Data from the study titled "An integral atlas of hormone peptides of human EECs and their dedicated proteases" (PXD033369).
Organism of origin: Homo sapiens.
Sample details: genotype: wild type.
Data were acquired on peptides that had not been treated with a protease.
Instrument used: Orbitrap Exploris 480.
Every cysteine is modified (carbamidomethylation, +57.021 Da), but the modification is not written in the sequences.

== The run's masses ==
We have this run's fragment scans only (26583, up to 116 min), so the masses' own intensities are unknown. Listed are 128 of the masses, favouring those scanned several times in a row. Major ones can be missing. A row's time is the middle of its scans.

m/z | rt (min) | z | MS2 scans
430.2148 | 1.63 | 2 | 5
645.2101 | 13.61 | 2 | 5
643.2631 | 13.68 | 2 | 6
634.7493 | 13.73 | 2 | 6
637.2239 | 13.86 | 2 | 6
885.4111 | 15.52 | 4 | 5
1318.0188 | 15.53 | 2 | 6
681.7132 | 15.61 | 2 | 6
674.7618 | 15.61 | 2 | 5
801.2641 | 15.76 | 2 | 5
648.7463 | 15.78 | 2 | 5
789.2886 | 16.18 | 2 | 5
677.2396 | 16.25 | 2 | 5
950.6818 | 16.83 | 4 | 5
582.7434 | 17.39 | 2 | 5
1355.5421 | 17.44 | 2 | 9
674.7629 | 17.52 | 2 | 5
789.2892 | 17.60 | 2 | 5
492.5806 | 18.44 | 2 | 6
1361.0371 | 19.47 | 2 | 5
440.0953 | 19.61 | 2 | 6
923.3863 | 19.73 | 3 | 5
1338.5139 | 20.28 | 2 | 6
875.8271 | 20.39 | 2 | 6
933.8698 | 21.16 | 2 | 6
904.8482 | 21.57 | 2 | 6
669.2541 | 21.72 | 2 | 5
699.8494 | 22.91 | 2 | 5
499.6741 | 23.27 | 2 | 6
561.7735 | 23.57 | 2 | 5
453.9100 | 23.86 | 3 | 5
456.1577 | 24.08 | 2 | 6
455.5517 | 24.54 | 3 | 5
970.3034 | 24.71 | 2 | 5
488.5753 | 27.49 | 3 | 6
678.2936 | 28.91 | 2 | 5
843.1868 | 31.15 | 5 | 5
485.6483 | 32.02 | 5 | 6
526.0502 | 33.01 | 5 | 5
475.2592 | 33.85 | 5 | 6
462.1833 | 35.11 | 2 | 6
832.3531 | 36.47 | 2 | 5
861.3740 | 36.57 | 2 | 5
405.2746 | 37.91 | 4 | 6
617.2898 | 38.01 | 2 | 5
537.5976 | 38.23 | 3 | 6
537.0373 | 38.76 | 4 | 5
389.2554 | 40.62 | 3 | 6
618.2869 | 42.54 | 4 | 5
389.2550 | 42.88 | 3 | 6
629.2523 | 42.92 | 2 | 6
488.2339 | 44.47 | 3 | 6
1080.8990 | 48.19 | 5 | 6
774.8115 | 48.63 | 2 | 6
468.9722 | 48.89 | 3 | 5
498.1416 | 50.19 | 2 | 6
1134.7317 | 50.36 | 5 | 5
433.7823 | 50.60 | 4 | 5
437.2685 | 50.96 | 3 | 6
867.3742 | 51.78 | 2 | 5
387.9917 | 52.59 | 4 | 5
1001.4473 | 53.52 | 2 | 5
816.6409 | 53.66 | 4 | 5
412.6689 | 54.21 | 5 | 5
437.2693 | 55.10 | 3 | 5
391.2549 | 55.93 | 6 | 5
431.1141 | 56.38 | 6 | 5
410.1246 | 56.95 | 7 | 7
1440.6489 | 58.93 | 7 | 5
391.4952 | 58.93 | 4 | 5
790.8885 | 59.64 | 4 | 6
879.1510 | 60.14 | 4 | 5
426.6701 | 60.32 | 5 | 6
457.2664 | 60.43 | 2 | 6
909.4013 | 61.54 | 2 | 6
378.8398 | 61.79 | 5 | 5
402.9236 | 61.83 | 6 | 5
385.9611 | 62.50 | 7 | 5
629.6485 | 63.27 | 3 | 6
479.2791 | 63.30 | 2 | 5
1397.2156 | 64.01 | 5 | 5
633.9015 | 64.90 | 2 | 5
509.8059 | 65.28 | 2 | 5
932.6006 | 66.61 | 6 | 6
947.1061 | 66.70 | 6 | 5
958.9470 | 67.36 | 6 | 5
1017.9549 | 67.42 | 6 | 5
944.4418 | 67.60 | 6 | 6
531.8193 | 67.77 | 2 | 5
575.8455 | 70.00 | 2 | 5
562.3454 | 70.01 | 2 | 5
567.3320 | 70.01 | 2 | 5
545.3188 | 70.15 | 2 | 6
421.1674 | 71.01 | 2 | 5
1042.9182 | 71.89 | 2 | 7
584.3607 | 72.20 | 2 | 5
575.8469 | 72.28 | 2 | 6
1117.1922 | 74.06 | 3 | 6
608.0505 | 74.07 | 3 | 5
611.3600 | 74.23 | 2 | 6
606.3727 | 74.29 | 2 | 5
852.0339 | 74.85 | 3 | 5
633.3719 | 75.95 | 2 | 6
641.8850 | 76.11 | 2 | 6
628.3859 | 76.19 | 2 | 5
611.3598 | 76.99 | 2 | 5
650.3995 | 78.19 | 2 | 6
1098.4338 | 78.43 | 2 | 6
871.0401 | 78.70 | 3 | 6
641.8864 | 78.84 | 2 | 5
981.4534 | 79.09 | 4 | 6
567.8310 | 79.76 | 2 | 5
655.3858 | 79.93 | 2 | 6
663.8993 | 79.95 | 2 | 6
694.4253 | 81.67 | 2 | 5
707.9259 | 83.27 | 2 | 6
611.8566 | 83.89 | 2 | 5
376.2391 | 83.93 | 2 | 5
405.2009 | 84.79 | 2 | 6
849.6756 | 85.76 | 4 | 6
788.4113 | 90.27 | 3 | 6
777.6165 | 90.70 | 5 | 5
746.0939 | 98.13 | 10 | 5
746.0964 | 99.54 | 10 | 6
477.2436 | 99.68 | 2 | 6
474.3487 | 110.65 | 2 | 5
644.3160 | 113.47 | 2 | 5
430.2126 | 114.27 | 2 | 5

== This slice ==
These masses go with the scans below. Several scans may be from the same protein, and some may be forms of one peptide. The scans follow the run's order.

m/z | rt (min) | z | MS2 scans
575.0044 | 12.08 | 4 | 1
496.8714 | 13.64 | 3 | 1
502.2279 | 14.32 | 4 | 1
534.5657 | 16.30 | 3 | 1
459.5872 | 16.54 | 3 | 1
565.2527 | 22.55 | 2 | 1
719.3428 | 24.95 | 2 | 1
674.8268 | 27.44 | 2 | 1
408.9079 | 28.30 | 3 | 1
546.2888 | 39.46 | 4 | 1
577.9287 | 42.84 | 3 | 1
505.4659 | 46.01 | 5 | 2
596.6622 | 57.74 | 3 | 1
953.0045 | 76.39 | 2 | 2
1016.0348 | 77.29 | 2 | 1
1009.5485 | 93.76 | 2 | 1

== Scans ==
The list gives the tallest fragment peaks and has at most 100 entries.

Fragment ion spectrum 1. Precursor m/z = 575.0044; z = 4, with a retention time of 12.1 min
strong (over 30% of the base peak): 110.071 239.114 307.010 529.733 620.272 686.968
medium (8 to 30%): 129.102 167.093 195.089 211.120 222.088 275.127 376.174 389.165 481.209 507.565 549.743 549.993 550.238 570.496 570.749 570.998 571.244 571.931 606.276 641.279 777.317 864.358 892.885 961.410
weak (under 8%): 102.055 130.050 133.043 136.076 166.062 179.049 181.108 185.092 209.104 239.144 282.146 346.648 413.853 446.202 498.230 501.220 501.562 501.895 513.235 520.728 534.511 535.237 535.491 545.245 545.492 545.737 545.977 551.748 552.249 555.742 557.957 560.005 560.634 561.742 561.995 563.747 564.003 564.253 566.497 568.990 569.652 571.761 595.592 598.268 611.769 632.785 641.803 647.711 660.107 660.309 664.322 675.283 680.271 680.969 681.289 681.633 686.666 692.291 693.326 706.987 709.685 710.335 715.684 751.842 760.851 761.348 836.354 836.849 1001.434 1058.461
Hits:
- THHHLCCRHPPSPTRDEC - 99%
From: Extracellular matrix protein 1 (ECM1, Q16610)
Fragment ions:
m/z 102.06: immonium E
m/z 110.07: immonium H
m/z 133.04: immonium C(cam)
m/z 179.05: y1
m/z 185.09: internal-PS
m/z 211.12: a2
m/z 239.11: b2
m/z 275.13: internal-HH
m/z 282.15: internal-PPS
m/z 376.17: b3
m/z 389.17: y6^2
m/z 413.85: b9^3
m/z 446.20: b10^3
m/z 481.21: y8^2
m/z 507.57: b12^3
m/z 513.24: b4
m/z 520.73: y9-H2O^2
m/z 529.73: y9^2
m/z 549.74: y17^4
m/z 549.99: y17^4 iso1
m/z 551.75: b8^2
m/z 570.50: precursor-H2O^4
m/z 570.75: precursor-NH3^4
m/z 571.00: precursor-NH3^4 iso1
m/z 571.24: precursor-NH3^4 iso2
m/z 595.59: y14^3
m/z 598.27: y10^2
m/z 611.77: b9-NH3^2
m/z 620.27: b9^2
m/z 641.28: y15^3
m/z 680.27: y5
m/z 686.97: y16^3
m/z 706.99: b17^3
m/z 751.84: b12-H2O^2
m/z 760.85: b12^2
m/z 761.35: b12^2 iso1
m/z 777.32: y6
m/z 836.35: y13^2
m/z 836.85: y13^2 iso1
m/z 864.36: y7
m/z 892.89: y14^2
m/z 961.41: y8
m/z 1058.46: y9

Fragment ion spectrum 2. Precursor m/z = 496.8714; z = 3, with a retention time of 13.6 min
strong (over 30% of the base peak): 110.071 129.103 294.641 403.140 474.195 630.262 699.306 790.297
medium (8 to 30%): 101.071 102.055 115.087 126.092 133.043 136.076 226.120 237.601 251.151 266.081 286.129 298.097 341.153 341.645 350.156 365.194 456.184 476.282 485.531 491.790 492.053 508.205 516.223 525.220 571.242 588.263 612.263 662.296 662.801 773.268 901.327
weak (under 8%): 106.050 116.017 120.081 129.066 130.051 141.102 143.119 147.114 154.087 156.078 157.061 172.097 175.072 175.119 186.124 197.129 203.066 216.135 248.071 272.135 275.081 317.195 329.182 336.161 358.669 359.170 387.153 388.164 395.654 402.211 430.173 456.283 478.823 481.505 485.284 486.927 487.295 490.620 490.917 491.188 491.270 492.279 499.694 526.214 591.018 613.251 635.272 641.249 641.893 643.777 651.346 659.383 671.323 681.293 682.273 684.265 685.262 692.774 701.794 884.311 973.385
Hits:
- SDRDPQCNLHCS - 99%
From: SPARC-related modular calcium-binding protein 1 (SMOC1, Q9H4F8)
Fragment ions:
m/z 101.07: immonium Q
m/z 106.05: y1
m/z 110.07: immonium H
m/z 133.04: immonium C(cam)
m/z 175.07: a2
m/z 203.07: b2
m/z 226.12: internal-PQ
m/z 237.60: b4^2
m/z 248.07: y2-H2O
m/z 251.15: internal-LH
m/z 266.08: y2
m/z 272.14: internal-DR
m/z 275.08: internal-CN
m/z 286.13: b5^2
m/z 298.10: internal-HC
m/z 341.15: b3-H2O
m/z 341.65: b6-NH3^2
m/z 350.16: b6^2
m/z 359.17: b3
m/z 365.19: internal-NLH
m/z 388.16: internal-CNL
m/z 395.65: y6^2
m/z 403.14: y3
m/z 430.17: b7^2
m/z 456.18: b4-H2O
m/z 474.20: b4
m/z 491.19: precursor-NH3^3
m/z 499.69: y8-NH3^2
m/z 508.21: y8^2
m/z 516.22: y4
m/z 525.22: internal-CNLH
m/z 571.24: b5
m/z 612.26: b10^2
m/z 630.26: y5
m/z 643.78: y10^2
m/z 681.29: b6-H2O
m/z 682.27: b6-NH3
m/z 692.77: y11-NH3^2
m/z 699.31: b6
m/z 773.27: y6-NH3
m/z 790.30: y6
m/z 901.33: y7-NH3
m/z 973.39: b8

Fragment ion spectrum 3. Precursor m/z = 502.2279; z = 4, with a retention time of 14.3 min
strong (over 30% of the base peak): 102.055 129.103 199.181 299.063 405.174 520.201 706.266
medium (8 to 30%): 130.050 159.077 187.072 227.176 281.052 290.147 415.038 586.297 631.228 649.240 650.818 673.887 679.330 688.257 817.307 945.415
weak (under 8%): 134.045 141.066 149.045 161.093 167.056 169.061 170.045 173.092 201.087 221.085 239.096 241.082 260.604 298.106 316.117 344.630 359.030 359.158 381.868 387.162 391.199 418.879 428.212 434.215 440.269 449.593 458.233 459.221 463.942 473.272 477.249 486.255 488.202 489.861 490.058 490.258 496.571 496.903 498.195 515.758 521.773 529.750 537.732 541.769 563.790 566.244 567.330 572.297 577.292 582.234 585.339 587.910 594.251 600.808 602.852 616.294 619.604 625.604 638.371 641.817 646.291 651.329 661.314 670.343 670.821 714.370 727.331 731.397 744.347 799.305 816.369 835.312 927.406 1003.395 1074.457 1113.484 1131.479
Hits:
- LIKDDEKEAEEGEDDRD - 99%
From: Heterogeneous nuclear ribonucleoproteins C1/C2 (HNRNPC, P07910) (or a close relative)
Fragment ions:
m/z 102.06: immonium E
m/z 134.05: y1
m/z 159.08: internal-EG-CO
m/z 169.06: internal-EG-H2O
m/z 173.09: internal-EA-CO
m/z 187.07: internal-EG
m/z 199.18: a2
m/z 201.09: internal-EA
m/z 227.18: b2
m/z 260.60: y4^2
m/z 290.15: y2
m/z 316.12: y5-H2O^2
m/z 344.63: y6-H2O^2
m/z 359.16: internal-KDD
m/z 387.16: y3-H2O
m/z 391.20: b10^3
m/z 405.17: y3
m/z 434.22: b11^3
m/z 477.25: b8-H2O^2
m/z 486.26: b8^2
m/z 488.20: internal-KDDE
m/z 520.20: y4
m/z 521.77: b9^2
m/z 577.29: b10-H2O^2
m/z 586.30: b10^2
m/z 631.23: y5-H2O
m/z 641.82: b11-H2O^2
m/z 649.24: y5
m/z 650.82: b11^2
m/z 670.82: b12-NH3^2
m/z 679.33: b12^2
m/z 688.26: y6-H2O
m/z 706.27: y6
m/z 714.37: b6
m/z 835.31: y7

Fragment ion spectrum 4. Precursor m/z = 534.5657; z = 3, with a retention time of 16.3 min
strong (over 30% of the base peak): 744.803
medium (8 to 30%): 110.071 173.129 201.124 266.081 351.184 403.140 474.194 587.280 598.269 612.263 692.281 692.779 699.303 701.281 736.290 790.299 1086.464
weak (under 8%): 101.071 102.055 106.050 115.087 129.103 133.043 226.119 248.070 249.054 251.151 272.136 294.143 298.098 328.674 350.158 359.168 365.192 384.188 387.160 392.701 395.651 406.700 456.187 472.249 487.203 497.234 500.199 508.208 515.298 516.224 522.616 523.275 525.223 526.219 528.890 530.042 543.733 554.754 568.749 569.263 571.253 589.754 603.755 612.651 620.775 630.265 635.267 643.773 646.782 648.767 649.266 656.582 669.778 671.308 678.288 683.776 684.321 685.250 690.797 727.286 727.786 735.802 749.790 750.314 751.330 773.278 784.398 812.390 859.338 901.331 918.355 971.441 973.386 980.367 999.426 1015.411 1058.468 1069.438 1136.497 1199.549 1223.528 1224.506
Compared with scan 2, this peptide measures about 113.08 Da heavier. Shared peaks include that scan's y2, y3, y4, y5, y6, y6^2, y8^2 and y10^2. Shifted by that mass, divided by the ion's charge: scan 2's b3 to 472.25 (b4 here), b4 to 587.28 (b5 here), b4^2 to 294.14 (b5^2 here), b6 to 812.39 (b7 here), b6^2 to 406.70 (b7^2 here).
Hits:
- ISDRDPQCNLHCS - 99%
From: SPARC-related modular calcium-binding protein 1 (SMOC1, Q9H4F8)
Fragment ions:
m/z 101.07: immonium Q
m/z 106.05: y1
m/z 110.07: immonium H
m/z 133.04: immonium C(cam)
m/z 173.13: a2
m/z 201.12: b2
m/z 226.12: internal-PQ
m/z 248.07: y2-H2O
m/z 251.15: internal-LH
m/z 266.08: y2
m/z 272.14: internal-DR
m/z 294.14: b5^2
m/z 298.10: internal-HC
m/z 359.17: internal-SDR
m/z 365.19: internal-NLH
m/z 387.16: internal-DRD
m/z 395.65: y6^2
m/z 403.14: y3
m/z 406.70: b7^2
m/z 472.25: b4
m/z 474.19: internal-SDRD
m/z 508.21: y8^2
m/z 516.22: y4
m/z 525.22: internal-CNLH
m/z 528.89: precursor-NH3^3
m/z 543.73: b9^2
m/z 569.26: b5-H2O
m/z 587.28: b5
m/z 630.27: y5
m/z 643.77: y10^2
m/z 692.28: y11-H2O^2
m/z 692.78: y11-NH3^2
m/z 701.28: y11^2
m/z 735.80: y12-H2O^2
m/z 736.29: y12-NH3^2
m/z 744.80: y12^2
m/z 773.28: y6-NH3
m/z 784.40: a7
m/z 790.30: y6
m/z 812.39: b7
m/z 901.33: y7-NH3
m/z 918.36: y7
m/z 1015.41: y8
m/z 1058.47: a9
m/z 1069.44: b9-NH3
m/z 1086.46: b9
m/z 1199.55: b10

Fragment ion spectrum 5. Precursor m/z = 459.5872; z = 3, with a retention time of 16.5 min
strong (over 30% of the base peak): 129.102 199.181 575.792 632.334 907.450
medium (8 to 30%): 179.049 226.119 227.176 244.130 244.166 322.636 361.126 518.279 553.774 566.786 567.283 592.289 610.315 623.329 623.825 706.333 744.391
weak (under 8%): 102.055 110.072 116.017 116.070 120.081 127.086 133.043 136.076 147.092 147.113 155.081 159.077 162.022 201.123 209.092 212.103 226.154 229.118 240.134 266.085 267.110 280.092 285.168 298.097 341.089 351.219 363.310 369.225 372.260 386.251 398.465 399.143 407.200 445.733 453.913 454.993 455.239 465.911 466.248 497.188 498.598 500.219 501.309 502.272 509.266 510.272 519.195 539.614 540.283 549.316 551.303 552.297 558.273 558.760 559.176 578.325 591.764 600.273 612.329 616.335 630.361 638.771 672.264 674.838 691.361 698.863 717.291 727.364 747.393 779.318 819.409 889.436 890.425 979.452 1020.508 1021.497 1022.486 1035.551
Hits:
- LLDKYNEEKPK - 99%
From: Catalase (CAT, P00432, Bos taurus), a common contaminant
Fragment ions:
m/z 102.06: immonium E
m/z 129.10: y1-H2O
m/z 136.08: immonium Y
m/z 147.11: y1
m/z 199.18: a2
m/z 201.12: internal-LD-CO
m/z 226.15: y2-H2O
m/z 227.18: b2
m/z 229.12: internal-LD
m/z 244.13: internal-DK
m/z 244.17: y2
m/z 372.26: y3
m/z 453.91: precursor-NH3^3
m/z 501.31: y4
m/z 509.27: y8-H2O^2
m/z 518.28: y8^2
m/z 566.79: y9-H2O^2
m/z 567.28: y9-NH3^2
m/z 575.79: y9^2
m/z 612.33: y5-H2O
m/z 616.34: b5-NH3
m/z 623.33: y10-H2O^2
m/z 623.83: y10-NH3^2
m/z 632.33: y10^2
m/z 727.36: y6-NH3
m/z 744.39: y6
m/z 889.44: y7-H2O
m/z 890.43: y7-NH3
m/z 907.45: y7
m/z 1035.55: y8

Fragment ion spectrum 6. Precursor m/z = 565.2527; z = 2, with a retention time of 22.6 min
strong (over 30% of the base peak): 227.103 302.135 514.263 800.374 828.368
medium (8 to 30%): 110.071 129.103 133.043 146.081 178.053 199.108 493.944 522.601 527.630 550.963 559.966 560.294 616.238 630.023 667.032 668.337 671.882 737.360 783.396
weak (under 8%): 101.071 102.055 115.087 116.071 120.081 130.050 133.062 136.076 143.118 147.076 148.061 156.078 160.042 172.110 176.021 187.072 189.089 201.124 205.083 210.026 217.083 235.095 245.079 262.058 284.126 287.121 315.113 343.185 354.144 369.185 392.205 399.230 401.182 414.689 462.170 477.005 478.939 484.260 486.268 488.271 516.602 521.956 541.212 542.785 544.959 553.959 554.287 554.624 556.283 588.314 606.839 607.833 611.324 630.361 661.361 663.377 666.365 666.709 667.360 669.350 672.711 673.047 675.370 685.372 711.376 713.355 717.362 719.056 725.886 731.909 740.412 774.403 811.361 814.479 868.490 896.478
Hits:
- DRELPGCPEG - 99%
From: SPARC-related modular calcium-binding protein 1 (SMOC1, Q9H4F8)
Fragment ions:
m/z 102.06: immonium E
m/z 133.04: immonium C(cam)
m/z 187.07: y2-H2O
m/z 205.08: y2
m/z 284.13: y3-H2O
m/z 302.14: y3
m/z 315.11: internal-PGC
m/z 401.18: b3
m/z 414.69: b7^2
m/z 462.17: y4
m/z 486.27: a4
m/z 514.26: b4
m/z 541.21: internal-PGCPE
m/z 611.32: b5
m/z 616.24: y6
m/z 668.34: b6
m/z 800.37: a7
m/z 828.37: b7

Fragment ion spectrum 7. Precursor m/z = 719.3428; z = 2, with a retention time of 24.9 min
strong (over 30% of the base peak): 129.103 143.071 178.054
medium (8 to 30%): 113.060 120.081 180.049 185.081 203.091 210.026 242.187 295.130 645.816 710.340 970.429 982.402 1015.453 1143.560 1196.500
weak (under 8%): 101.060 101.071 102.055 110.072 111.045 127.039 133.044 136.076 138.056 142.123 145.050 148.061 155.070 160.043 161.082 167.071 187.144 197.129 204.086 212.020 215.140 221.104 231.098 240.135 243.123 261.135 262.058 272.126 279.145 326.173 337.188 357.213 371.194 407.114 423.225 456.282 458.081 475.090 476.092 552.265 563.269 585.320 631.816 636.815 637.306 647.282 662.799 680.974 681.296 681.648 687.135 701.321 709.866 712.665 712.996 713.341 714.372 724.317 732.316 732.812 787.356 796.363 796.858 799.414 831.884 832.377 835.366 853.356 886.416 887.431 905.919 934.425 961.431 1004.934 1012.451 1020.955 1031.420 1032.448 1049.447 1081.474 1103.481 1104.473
Hits:
- LKDVEEGDEKFE - 99%
From: Ribosome maturation protein SBDS (SBDS, Q9Y3A5)
Fragment ions:
m/z 102.06: immonium E
m/z 120.08: immonium F
m/z 148.06: y1
m/z 242.19: b2
m/z 295.13: y2
m/z 357.21: b3
m/z 423.23: y3
m/z 456.28: b4
m/z 552.27: y4
m/z 563.27: b10-H2O^2
m/z 585.32: b5
m/z 636.82: b11-H2O^2
m/z 637.31: b11-NH3^2
m/z 645.82: b11^2
m/z 662.80: y11^2
m/z 710.34: precursor-H2O^2
m/z 714.37: b6
m/z 724.32: y6
m/z 853.36: y7
m/z 886.42: b8
m/z 982.40: y8
m/z 1015.45: b9
m/z 1081.47: y9
m/z 1143.56: b10
m/z 1196.50: y10

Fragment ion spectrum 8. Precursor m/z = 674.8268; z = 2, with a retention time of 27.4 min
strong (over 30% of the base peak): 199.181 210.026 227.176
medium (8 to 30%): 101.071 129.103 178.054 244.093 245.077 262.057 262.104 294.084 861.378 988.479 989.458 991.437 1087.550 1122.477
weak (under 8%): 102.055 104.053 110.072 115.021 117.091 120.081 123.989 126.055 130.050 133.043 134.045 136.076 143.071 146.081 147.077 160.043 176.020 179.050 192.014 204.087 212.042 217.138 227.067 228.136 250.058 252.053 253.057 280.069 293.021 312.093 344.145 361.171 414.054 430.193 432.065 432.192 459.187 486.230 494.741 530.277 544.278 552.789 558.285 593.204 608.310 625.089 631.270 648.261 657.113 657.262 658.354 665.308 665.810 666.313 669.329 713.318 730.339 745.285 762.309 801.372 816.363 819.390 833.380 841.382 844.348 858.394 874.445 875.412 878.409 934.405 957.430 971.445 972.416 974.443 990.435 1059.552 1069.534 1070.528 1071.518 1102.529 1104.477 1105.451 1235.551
Hits:
- ILMGDKSENVQD - 99%
From: Heat shock 70 kDa protein 1A (HSPA1A, P0DMV8)
Fragment ions:
m/z 101.07: immonium Q
m/z 102.06: immonium E
m/z 104.05: immonium M
m/z 134.05: y1
m/z 199.18: a2
m/z 227.18: b2
m/z 228.14: internal-VQ
m/z 244.09: y2-H2O
m/z 245.08: y2-NH3
m/z 262.10: y2
m/z 344.15: y3-NH3
m/z 361.17: y3
m/z 430.19: internal-SENV
m/z 432.19: internal-MGDK
m/z 486.23: b9-NH3^2
m/z 494.74: b9^2
m/z 544.28: b10^2
m/z 608.31: b11^2
m/z 658.35: b6
m/z 665.81: precursor-H2O^2
m/z 666.31: precursor-NH3^2
m/z 801.37: y7-H2O
m/z 819.39: y7
m/z 874.45: b8
m/z 934.41: y8
m/z 971.45: b9-NH3
m/z 988.48: b9
m/z 991.44: y9
m/z 1059.55: a10
m/z 1069.53: b10-H2O
m/z 1070.53: b10-NH3
m/z 1087.55: b10
m/z 1104.48: y10-H2O
m/z 1105.45: y10-NH3
m/z 1122.48: y10
m/z 1235.55: y11

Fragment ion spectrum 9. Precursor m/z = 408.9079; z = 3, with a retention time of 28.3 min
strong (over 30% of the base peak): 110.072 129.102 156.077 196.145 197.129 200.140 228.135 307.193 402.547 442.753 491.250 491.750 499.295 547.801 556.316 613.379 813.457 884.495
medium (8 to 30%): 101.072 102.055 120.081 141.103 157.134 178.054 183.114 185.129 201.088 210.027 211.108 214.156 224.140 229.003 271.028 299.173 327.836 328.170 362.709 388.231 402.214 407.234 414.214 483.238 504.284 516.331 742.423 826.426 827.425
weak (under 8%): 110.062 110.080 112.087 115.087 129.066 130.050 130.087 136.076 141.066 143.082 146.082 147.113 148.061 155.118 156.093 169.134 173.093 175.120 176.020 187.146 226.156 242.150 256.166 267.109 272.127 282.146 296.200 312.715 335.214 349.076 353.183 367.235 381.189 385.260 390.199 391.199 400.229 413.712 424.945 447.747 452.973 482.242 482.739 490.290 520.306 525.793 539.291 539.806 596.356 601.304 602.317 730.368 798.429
Hits:
- INLAAEPKVNR - 99%
From: Heterogeneous nuclear ribonucleoproteins C1/C2 (HNRNPC, P07910) (or a close relative)
Fragment ions:
m/z 102.06: immonium E
m/z 112.09: immonium R-NH3
m/z 115.09: internal-AA-CO
m/z 143.08: internal-AA
m/z 157.13: internal-LA-CO
m/z 173.09: internal-AE-CO
m/z 175.12: y1
m/z 185.13: internal-LA
m/z 200.14: a2
m/z 201.09: internal-AE
m/z 211.11: b2-NH3
m/z 226.16: internal-PK
m/z 228.14: b2
m/z 256.17: internal-LAA
m/z 272.13: internal-AAE
m/z 299.17: internal-NLA
m/z 307.19: y5^2
m/z 362.71: y6-H2O^2
m/z 388.23: y3
m/z 407.23: y7^2
m/z 442.75: y8^2
m/z 490.29: y9-H2O^2
m/z 499.30: y9^2
m/z 516.33: y4
m/z 547.80: y10-NH3^2
m/z 556.32: y10^2
m/z 596.36: y5-NH3
m/z 613.38: y5
m/z 742.42: y6
m/z 813.46: y7
m/z 884.50: y8

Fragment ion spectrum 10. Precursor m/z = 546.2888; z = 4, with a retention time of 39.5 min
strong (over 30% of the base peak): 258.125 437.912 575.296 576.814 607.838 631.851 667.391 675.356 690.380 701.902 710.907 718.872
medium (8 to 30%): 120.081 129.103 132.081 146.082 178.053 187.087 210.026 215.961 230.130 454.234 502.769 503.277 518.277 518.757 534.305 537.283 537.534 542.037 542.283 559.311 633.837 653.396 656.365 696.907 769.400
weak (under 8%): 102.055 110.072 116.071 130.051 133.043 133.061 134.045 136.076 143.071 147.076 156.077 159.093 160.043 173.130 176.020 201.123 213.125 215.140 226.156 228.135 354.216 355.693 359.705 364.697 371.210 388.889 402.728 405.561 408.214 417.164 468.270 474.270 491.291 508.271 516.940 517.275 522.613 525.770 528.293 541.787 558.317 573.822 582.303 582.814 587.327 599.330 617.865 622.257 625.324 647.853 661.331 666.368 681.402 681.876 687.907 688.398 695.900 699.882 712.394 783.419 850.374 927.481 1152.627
Hits:
- LRKCSTSSLLEACTFRRP - 90%
From: Serotransferrin (TF, P02787)
Fragment ions:
m/z 102.06: immonium E
m/z 116.07: y1
m/z 120.08: immonium F
m/z 133.04: immonium C(cam)
m/z 364.70: b6-H2O^2
m/z 408.21: b7-H2O^2
m/z 454.23: y7^2
m/z 508.27: b9-H2O^2
m/z 517.28: b9^2
m/z 518.76: y8^2
m/z 541.79: precursor-H2O^4
m/z 542.04: precursor-NH3^4
m/z 542.28: y14^3
m/z 558.32: b4
m/z 573.82: b10^2
m/z 575.30: y9^2
m/z 675.36: y11^2
m/z 718.87: y12^2
m/z 769.40: y13^2

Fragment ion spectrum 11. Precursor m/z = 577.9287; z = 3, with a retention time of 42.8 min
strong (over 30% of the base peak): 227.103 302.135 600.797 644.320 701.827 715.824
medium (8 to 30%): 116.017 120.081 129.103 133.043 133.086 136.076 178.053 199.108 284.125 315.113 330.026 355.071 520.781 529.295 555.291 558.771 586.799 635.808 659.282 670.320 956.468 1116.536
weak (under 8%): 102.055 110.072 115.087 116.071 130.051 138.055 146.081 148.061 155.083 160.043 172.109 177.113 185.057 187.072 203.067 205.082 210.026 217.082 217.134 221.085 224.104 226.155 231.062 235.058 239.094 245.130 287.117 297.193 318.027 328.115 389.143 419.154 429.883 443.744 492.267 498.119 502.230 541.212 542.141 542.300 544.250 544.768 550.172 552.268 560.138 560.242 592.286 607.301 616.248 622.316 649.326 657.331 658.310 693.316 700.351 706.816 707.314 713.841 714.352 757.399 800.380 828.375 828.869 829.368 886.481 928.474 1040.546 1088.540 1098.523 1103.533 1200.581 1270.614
Compared with scan 6, the neutral mass is about 602.27 Da heavier. The peaks in common include that scan's y2, y3 and y6. Shifted by that mass, divided by the ion's charge: that scan's b4 to 1116.54 (b9 here), b6 to 1270.61 (b11 here), b7^2 to 715.82 (b12^2 here).
Hits:
- DDPFKDRELPGCPEG - 99%
From: SPARC-related modular calcium-binding protein 1 (SMOC1, Q9H4F8)
Fragment ions:
m/z 102.06: immonium E
m/z 120.08: immonium F
m/z 133.04: immonium C(cam)
m/z 187.07: y2-H2O
m/z 203.07: a2
m/z 205.08: y2
m/z 231.06: b2
m/z 284.13: y3-H2O
m/z 302.14: y3
m/z 315.11: internal-PGC
m/z 328.12: b3
m/z 502.23: b8^2
m/z 541.21: internal-PGCPE
m/z 558.77: b9^2
m/z 607.30: b10^2
m/z 616.25: y6
m/z 635.81: b11^2
m/z 706.82: b12-H2O^2
m/z 707.31: b12-NH3^2
m/z 715.82: b12^2
m/z 828.87: b14^2
m/z 829.37: b14^2 iso1
m/z 1088.54: a9
m/z 1098.52: b9-H2O
m/z 1116.54: b9
m/z 1270.61: b11

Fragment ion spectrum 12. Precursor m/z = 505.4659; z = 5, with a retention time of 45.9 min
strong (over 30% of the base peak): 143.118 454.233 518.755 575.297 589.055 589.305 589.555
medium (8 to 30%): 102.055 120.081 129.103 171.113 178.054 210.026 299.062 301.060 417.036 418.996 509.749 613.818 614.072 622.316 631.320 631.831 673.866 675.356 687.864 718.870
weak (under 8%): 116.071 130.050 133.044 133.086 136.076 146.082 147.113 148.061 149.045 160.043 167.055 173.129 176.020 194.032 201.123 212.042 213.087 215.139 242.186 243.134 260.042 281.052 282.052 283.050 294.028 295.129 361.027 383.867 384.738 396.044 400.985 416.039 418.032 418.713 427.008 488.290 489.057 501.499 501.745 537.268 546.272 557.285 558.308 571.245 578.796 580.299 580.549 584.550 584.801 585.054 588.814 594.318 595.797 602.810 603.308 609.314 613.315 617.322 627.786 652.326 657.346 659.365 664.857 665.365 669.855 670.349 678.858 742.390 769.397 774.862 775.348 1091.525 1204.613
Against scan 10, this peptide measures about 341.17 Da heavier. Recurring here: that scan's y1, y7^2, y8^2, y9^2, y11^2, y12^2 and y13^2. Shifted by that mass, divided by the ion's charge: scan 10's b9^2 to 687.86 (b13^2 here).
Hits:
- AVGNLRKCSTSSLLEACTFRRP - 90%
From: Serotransferrin (TF, P02787)
Fragment ions:
m/z 102.06: immonium E
m/z 116.07: y1
m/z 120.08: immonium F
m/z 133.04: immonium C(cam)
m/z 143.12: a2
m/z 171.11: b2
m/z 173.13: internal-SL-CO
m/z 201.12: internal-SL
m/z 215.14: internal-LE-CO
m/z 243.13: internal-LE
m/z 383.87: y9^3
m/z 418.71: y6^2
m/z 454.23: y7^2
m/z 509.75: y8-H2O^2
m/z 518.76: y8^2
m/z 575.30: y9^2
m/z 578.80: b11-H2O^2
m/z 622.32: b12-H2O^2
m/z 631.32: b12^2
m/z 659.37: y5-NH3
m/z 675.36: y11^2
m/z 678.86: b13-H2O^2
m/z 687.86: b13^2
m/z 718.87: y12^2
m/z 769.40: y13^2
m/z 1204.61: b21^2

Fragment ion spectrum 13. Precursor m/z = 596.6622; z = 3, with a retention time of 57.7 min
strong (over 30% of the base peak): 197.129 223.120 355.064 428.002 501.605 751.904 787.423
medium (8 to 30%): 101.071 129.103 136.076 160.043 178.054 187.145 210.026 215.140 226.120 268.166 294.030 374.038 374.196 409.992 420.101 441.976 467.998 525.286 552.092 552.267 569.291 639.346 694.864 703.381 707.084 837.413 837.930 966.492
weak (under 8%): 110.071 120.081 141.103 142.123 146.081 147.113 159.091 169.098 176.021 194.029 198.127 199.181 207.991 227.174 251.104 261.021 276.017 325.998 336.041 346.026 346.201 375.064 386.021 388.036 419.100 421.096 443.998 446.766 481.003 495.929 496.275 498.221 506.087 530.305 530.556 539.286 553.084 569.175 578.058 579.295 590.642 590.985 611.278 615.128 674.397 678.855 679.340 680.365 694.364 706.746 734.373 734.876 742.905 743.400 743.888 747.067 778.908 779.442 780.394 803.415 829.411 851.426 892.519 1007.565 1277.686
Hits:
- LTAPQGNVDLVRFTEK - 99%
From: Farnesyl pyrophosphate synthase (FDPS, P14324)
Fragment ions:
m/z 101.07: immonium Q
m/z 120.08: immonium F
m/z 129.10: y1-H2O
m/z 147.11: y1
m/z 187.15: a2
m/z 197.13: b2-H2O
m/z 215.14: b2
m/z 268.17: b3-H2O
m/z 446.77: y7^2
m/z 501.61: y13^3
m/z 525.29: y14^3
m/z 590.99: precursor-NH3^3
m/z 611.28: internal-PQGNVD
m/z 639.35: y11^2
m/z 680.37: y5
m/z 694.36: y12-H2O^2
m/z 694.86: y12-NH3^2
m/z 703.38: y12^2
m/z 742.91: y13-H2O^2
m/z 743.40: y13-NH3^2
m/z 751.90: y13^2
m/z 778.91: y14-NH3^2
m/z 779.44: y6
m/z 787.42: y14^2
m/z 892.52: y7
m/z 1007.57: y8
m/z 1277.69: y11

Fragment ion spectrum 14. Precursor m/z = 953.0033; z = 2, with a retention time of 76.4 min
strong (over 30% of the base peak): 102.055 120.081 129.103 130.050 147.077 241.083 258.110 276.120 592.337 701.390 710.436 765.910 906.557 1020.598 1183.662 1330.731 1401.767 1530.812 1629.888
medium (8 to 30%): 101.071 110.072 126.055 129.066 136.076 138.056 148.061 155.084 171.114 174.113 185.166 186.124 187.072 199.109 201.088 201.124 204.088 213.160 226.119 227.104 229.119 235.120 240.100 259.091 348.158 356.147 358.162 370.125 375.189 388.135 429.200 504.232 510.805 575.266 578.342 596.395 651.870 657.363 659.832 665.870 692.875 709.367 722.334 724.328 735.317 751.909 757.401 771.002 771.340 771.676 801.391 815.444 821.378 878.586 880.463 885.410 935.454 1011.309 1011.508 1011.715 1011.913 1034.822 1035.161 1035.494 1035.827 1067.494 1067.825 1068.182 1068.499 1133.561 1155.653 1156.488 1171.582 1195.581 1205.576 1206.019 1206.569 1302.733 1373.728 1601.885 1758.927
Hits:
- LVLNRNPVNYFAEVEQ - 99%
From: Catalase (CAT, P00432, Bos taurus), a common contaminant
Fragment ions:
m/z 101.07: immonium Q
m/z 102.06: immonium E
m/z 120.08: immonium F
m/z 129.07: y1-H2O
m/z 130.05: y1-NH3
m/z 136.08: immonium Y
m/z 147.08: y1
m/z 185.17: a2
m/z 201.09: internal-AE
m/z 201.12: internal-EV-CO
m/z 213.16: b2
m/z 229.12: internal-EV
m/z 258.11: y2-H2O
m/z 259.09: y2-NH3
m/z 276.12: y2
m/z 348.16: internal-FAE
m/z 358.16: y3-NH3
m/z 375.19: y3
m/z 429.20: internal-AEVE
m/z 504.23: y4
m/z 510.81: b9^2
m/z 575.27: y5
m/z 592.34: b10^2
m/z 596.40: b5
m/z 657.36: b11-NH3^2
m/z 665.87: b11^2
m/z 692.88: b12-NH3^2
m/z 701.39: b12^2
m/z 710.44: b6
m/z 722.33: y6
m/z 757.40: b13-NH3^2
m/z 765.91: b13^2
m/z 815.44: b14^2
m/z 885.41: y7
m/z 906.56: b8
m/z 1020.60: b9
m/z 1183.66: b10
m/z 1302.73: a11
m/z 1330.73: b11
m/z 1401.77: b12
m/z 1530.81: b13
m/z 1601.89: a14
m/z 1629.89: b14
m/z 1758.93: b15

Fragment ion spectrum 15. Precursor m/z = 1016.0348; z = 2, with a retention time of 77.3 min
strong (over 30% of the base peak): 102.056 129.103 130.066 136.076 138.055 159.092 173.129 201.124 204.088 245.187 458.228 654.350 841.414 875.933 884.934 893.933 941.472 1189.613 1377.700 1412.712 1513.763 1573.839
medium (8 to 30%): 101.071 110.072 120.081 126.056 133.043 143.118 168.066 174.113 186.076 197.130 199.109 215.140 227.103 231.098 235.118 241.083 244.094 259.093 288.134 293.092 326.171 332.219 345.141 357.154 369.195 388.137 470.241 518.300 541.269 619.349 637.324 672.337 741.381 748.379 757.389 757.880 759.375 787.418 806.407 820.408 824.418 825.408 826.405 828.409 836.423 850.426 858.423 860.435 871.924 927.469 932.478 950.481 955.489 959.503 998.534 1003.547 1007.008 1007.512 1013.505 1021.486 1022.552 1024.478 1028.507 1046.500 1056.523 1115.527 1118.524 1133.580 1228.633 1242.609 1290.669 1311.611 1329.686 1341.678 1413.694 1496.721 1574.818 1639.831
Hits:
- ITENPVSTGEKNAATWSIL - 90%
From: ICOS ligand (ICOSLG, O75144)
Fragment ions:
m/z 102.06: immonium E
m/z 159.09: immonium W
m/z 173.13: internal-SI-CO
m/z 197.13: b2-H2O
m/z 201.12: internal-SI
m/z 215.14: b2
m/z 231.10: internal-TE
m/z 244.09: internal-EN
m/z 245.19: y2
m/z 288.13: internal-TW
m/z 326.17: b3-H2O
m/z 332.22: y3
m/z 345.14: internal-TEN
m/z 458.23: b4
m/z 518.30: y4
m/z 619.35: y5
m/z 637.32: b6-NH3
m/z 654.35: b6
m/z 741.38: b7
m/z 748.38: b15-H2O^2
m/z 757.39: b15^2
m/z 787.42: y15^2
m/z 824.42: b8-H2O
m/z 825.41: b8-NH3
m/z 841.41: b16-H2O^2
m/z 850.43: b16^2
m/z 858.42: y8-NH3
m/z 884.93: b17-H2O^2
m/z 893.93: b17^2
m/z 941.47: b18-H2O^2
m/z 950.48: b18^2
m/z 959.50: y18^2
m/z 1003.55: y9
m/z 1007.01: precursor-H2O^2
m/z 1007.51: precursor-NH3^2
m/z 1028.51: b10
m/z 1189.61: y11
m/z 1290.67: y12
m/z 1341.68: b13
m/z 1377.70: y13
m/z 1412.71: b14
m/z 1496.72: b15-NH3
m/z 1513.76: b15
m/z 1573.84: y15

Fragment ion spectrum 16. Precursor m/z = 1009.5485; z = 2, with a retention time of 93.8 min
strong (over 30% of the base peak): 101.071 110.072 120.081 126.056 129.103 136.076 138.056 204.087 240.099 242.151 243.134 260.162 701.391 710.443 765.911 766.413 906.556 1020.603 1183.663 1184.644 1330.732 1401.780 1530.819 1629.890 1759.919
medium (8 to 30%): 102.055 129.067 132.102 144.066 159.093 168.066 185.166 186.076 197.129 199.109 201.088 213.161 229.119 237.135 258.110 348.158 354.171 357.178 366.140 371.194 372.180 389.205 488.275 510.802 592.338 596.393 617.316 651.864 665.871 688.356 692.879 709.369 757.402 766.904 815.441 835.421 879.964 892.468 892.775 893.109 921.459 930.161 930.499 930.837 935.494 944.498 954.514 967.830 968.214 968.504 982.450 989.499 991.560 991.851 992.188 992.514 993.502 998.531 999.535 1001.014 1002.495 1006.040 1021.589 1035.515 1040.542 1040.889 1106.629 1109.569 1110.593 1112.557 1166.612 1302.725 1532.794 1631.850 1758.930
Compared with scan 14, the neutral mass is about 113.09 Da heavier. Shared peaks include that scan's b11^2, b12, b12^2, b13, b13^2, b14, b14^2 and b15. Shifted by that mass: scan 14's y1 to 260.16 (y2 here), y2 to 389.21 (y3 here), y3 to 488.28 (y4 here), y4 to 617.32 (y5 here), y5 to 688.36 (y6 here).
Hits:
- LVLNRNPVNYFAEVEQL - 80%
- LVLNRNPVNYFAEVEQI - 10%
I/L variants: identical fragment masses.
From: Catalase (CAT, P00432, Bos taurus), a common contaminant
Fragment ions (top candidate):
m/z 101.07: immonium Q
m/z 102.06: immonium E
m/z 120.08: immonium F
m/z 132.10: y1
m/z 136.08: immonium Y
m/z 185.17: a2
m/z 197.13: internal-PV
m/z 201.09: internal-AE
m/z 213.16: b2
m/z 229.12: internal-EV
m/z 240.10: internal-EQ-H2O
m/z 242.15: y2-H2O
m/z 243.13: y2-NH3
m/z 258.11: internal-EQ
m/z 260.16: y2
m/z 348.16: internal-FAE
m/z 357.18: internal-VEQ
m/z 371.19: y3-H2O
m/z 372.18: y3-NH3
m/z 389.21: y3
m/z 488.28: y4
m/z 510.80: b9^2
m/z 592.34: b10^2
m/z 596.39: b5
m/z 617.32: y5
m/z 665.87: b11^2
m/z 688.36: y6
m/z 692.88: b12-NH3^2
m/z 701.39: b12^2
m/z 710.44: b6
m/z 757.40: b13-NH3^2
m/z 765.91: b13^2
m/z 766.41: b13^2 iso1
m/z 815.44: b14^2
m/z 835.42: y7
m/z 879.96: b15^2
m/z 906.56: b8
m/z 935.49: b16-NH3^2
m/z 944.50: y16-NH3^2
m/z 1020.60: b9
m/z 1183.66: b10
m/z 1330.73: b11
m/z 1401.78: b12
m/z 1530.82: b13
m/z 1629.89: b14
m/z 1758.93: b15
m/z 1759.92: b15 iso1

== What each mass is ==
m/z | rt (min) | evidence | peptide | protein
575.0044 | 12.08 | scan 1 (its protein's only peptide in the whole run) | THHHLCCRHPPSPTRDEC | ECM1 (rests on one peptide)
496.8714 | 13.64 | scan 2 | SDRDPQCNLHCS | SMOC1
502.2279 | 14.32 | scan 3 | LIKDDEKEAEEGEDDRD | HNRNPC (or a close relative)
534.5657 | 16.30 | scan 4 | ISDRDPQCNLHCS | SMOC1
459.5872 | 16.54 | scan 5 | LLDKYNEEKPK | CAT of Bos taurus, a contaminant
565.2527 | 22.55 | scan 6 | DRELPGCPEG | SMOC1
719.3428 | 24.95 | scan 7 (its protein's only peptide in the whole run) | LKDVEEGDEKFE | SBDS (rests on one peptide)
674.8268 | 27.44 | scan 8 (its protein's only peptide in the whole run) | ILMGDKSENVQD | HSPA1A (rests on one peptide)
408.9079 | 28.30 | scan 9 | INLAAEPKVNR | HNRNPC (or a close relative)
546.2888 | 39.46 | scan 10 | LRKCSTSSLLEACTFRRP | TF
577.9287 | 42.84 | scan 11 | DDPFKDRELPGCPEG | SMOC1
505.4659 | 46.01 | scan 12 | AVGNLRKCSTSSLLEACTFRRP | TF
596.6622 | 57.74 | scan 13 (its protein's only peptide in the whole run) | LTAPQGNVDLVRFTEK | FDPS (rests on one peptide)
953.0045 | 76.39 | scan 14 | LVLNRNPVNYFAEVEQ | CAT of Bos taurus, a contaminant
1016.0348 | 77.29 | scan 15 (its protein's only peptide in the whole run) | ITENPVSTGEKNAATWSIL | ICOSLG (rests on one peptide)
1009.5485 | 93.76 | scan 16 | LVLNRNPVNYFAEVEQL (I or L uncertain) | CAT of Bos taurus, a contaminant

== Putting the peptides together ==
- Scans 2, 4, 6 and 11: 4 peptides of SPARC-related modular calcium-binding protein 1 (SMOC1, Q9H4F8). These scans cover residues 36-48 and 304-318 of its 434 residues.
- Scans 3 and 9: 2 peptides of Heterogeneous nuclear ribonucleoproteins C1/C2 (HNRNPC, P07910). These scans cover residues 82-92 and 282-298 of its 306 residues. Each could also come from a close relative.
- Scans 5, 14 and 16: 3 peptides of Catalase (CAT, P00432, Bos taurus), a common contaminant. These scans cover residues 316-332 and 496-506 of its 527 residues.
- Scans 10 and 12: 2 peptides of Serotransferrin (TF, P02787). These scans cover residues 677-698 of its 698 residues.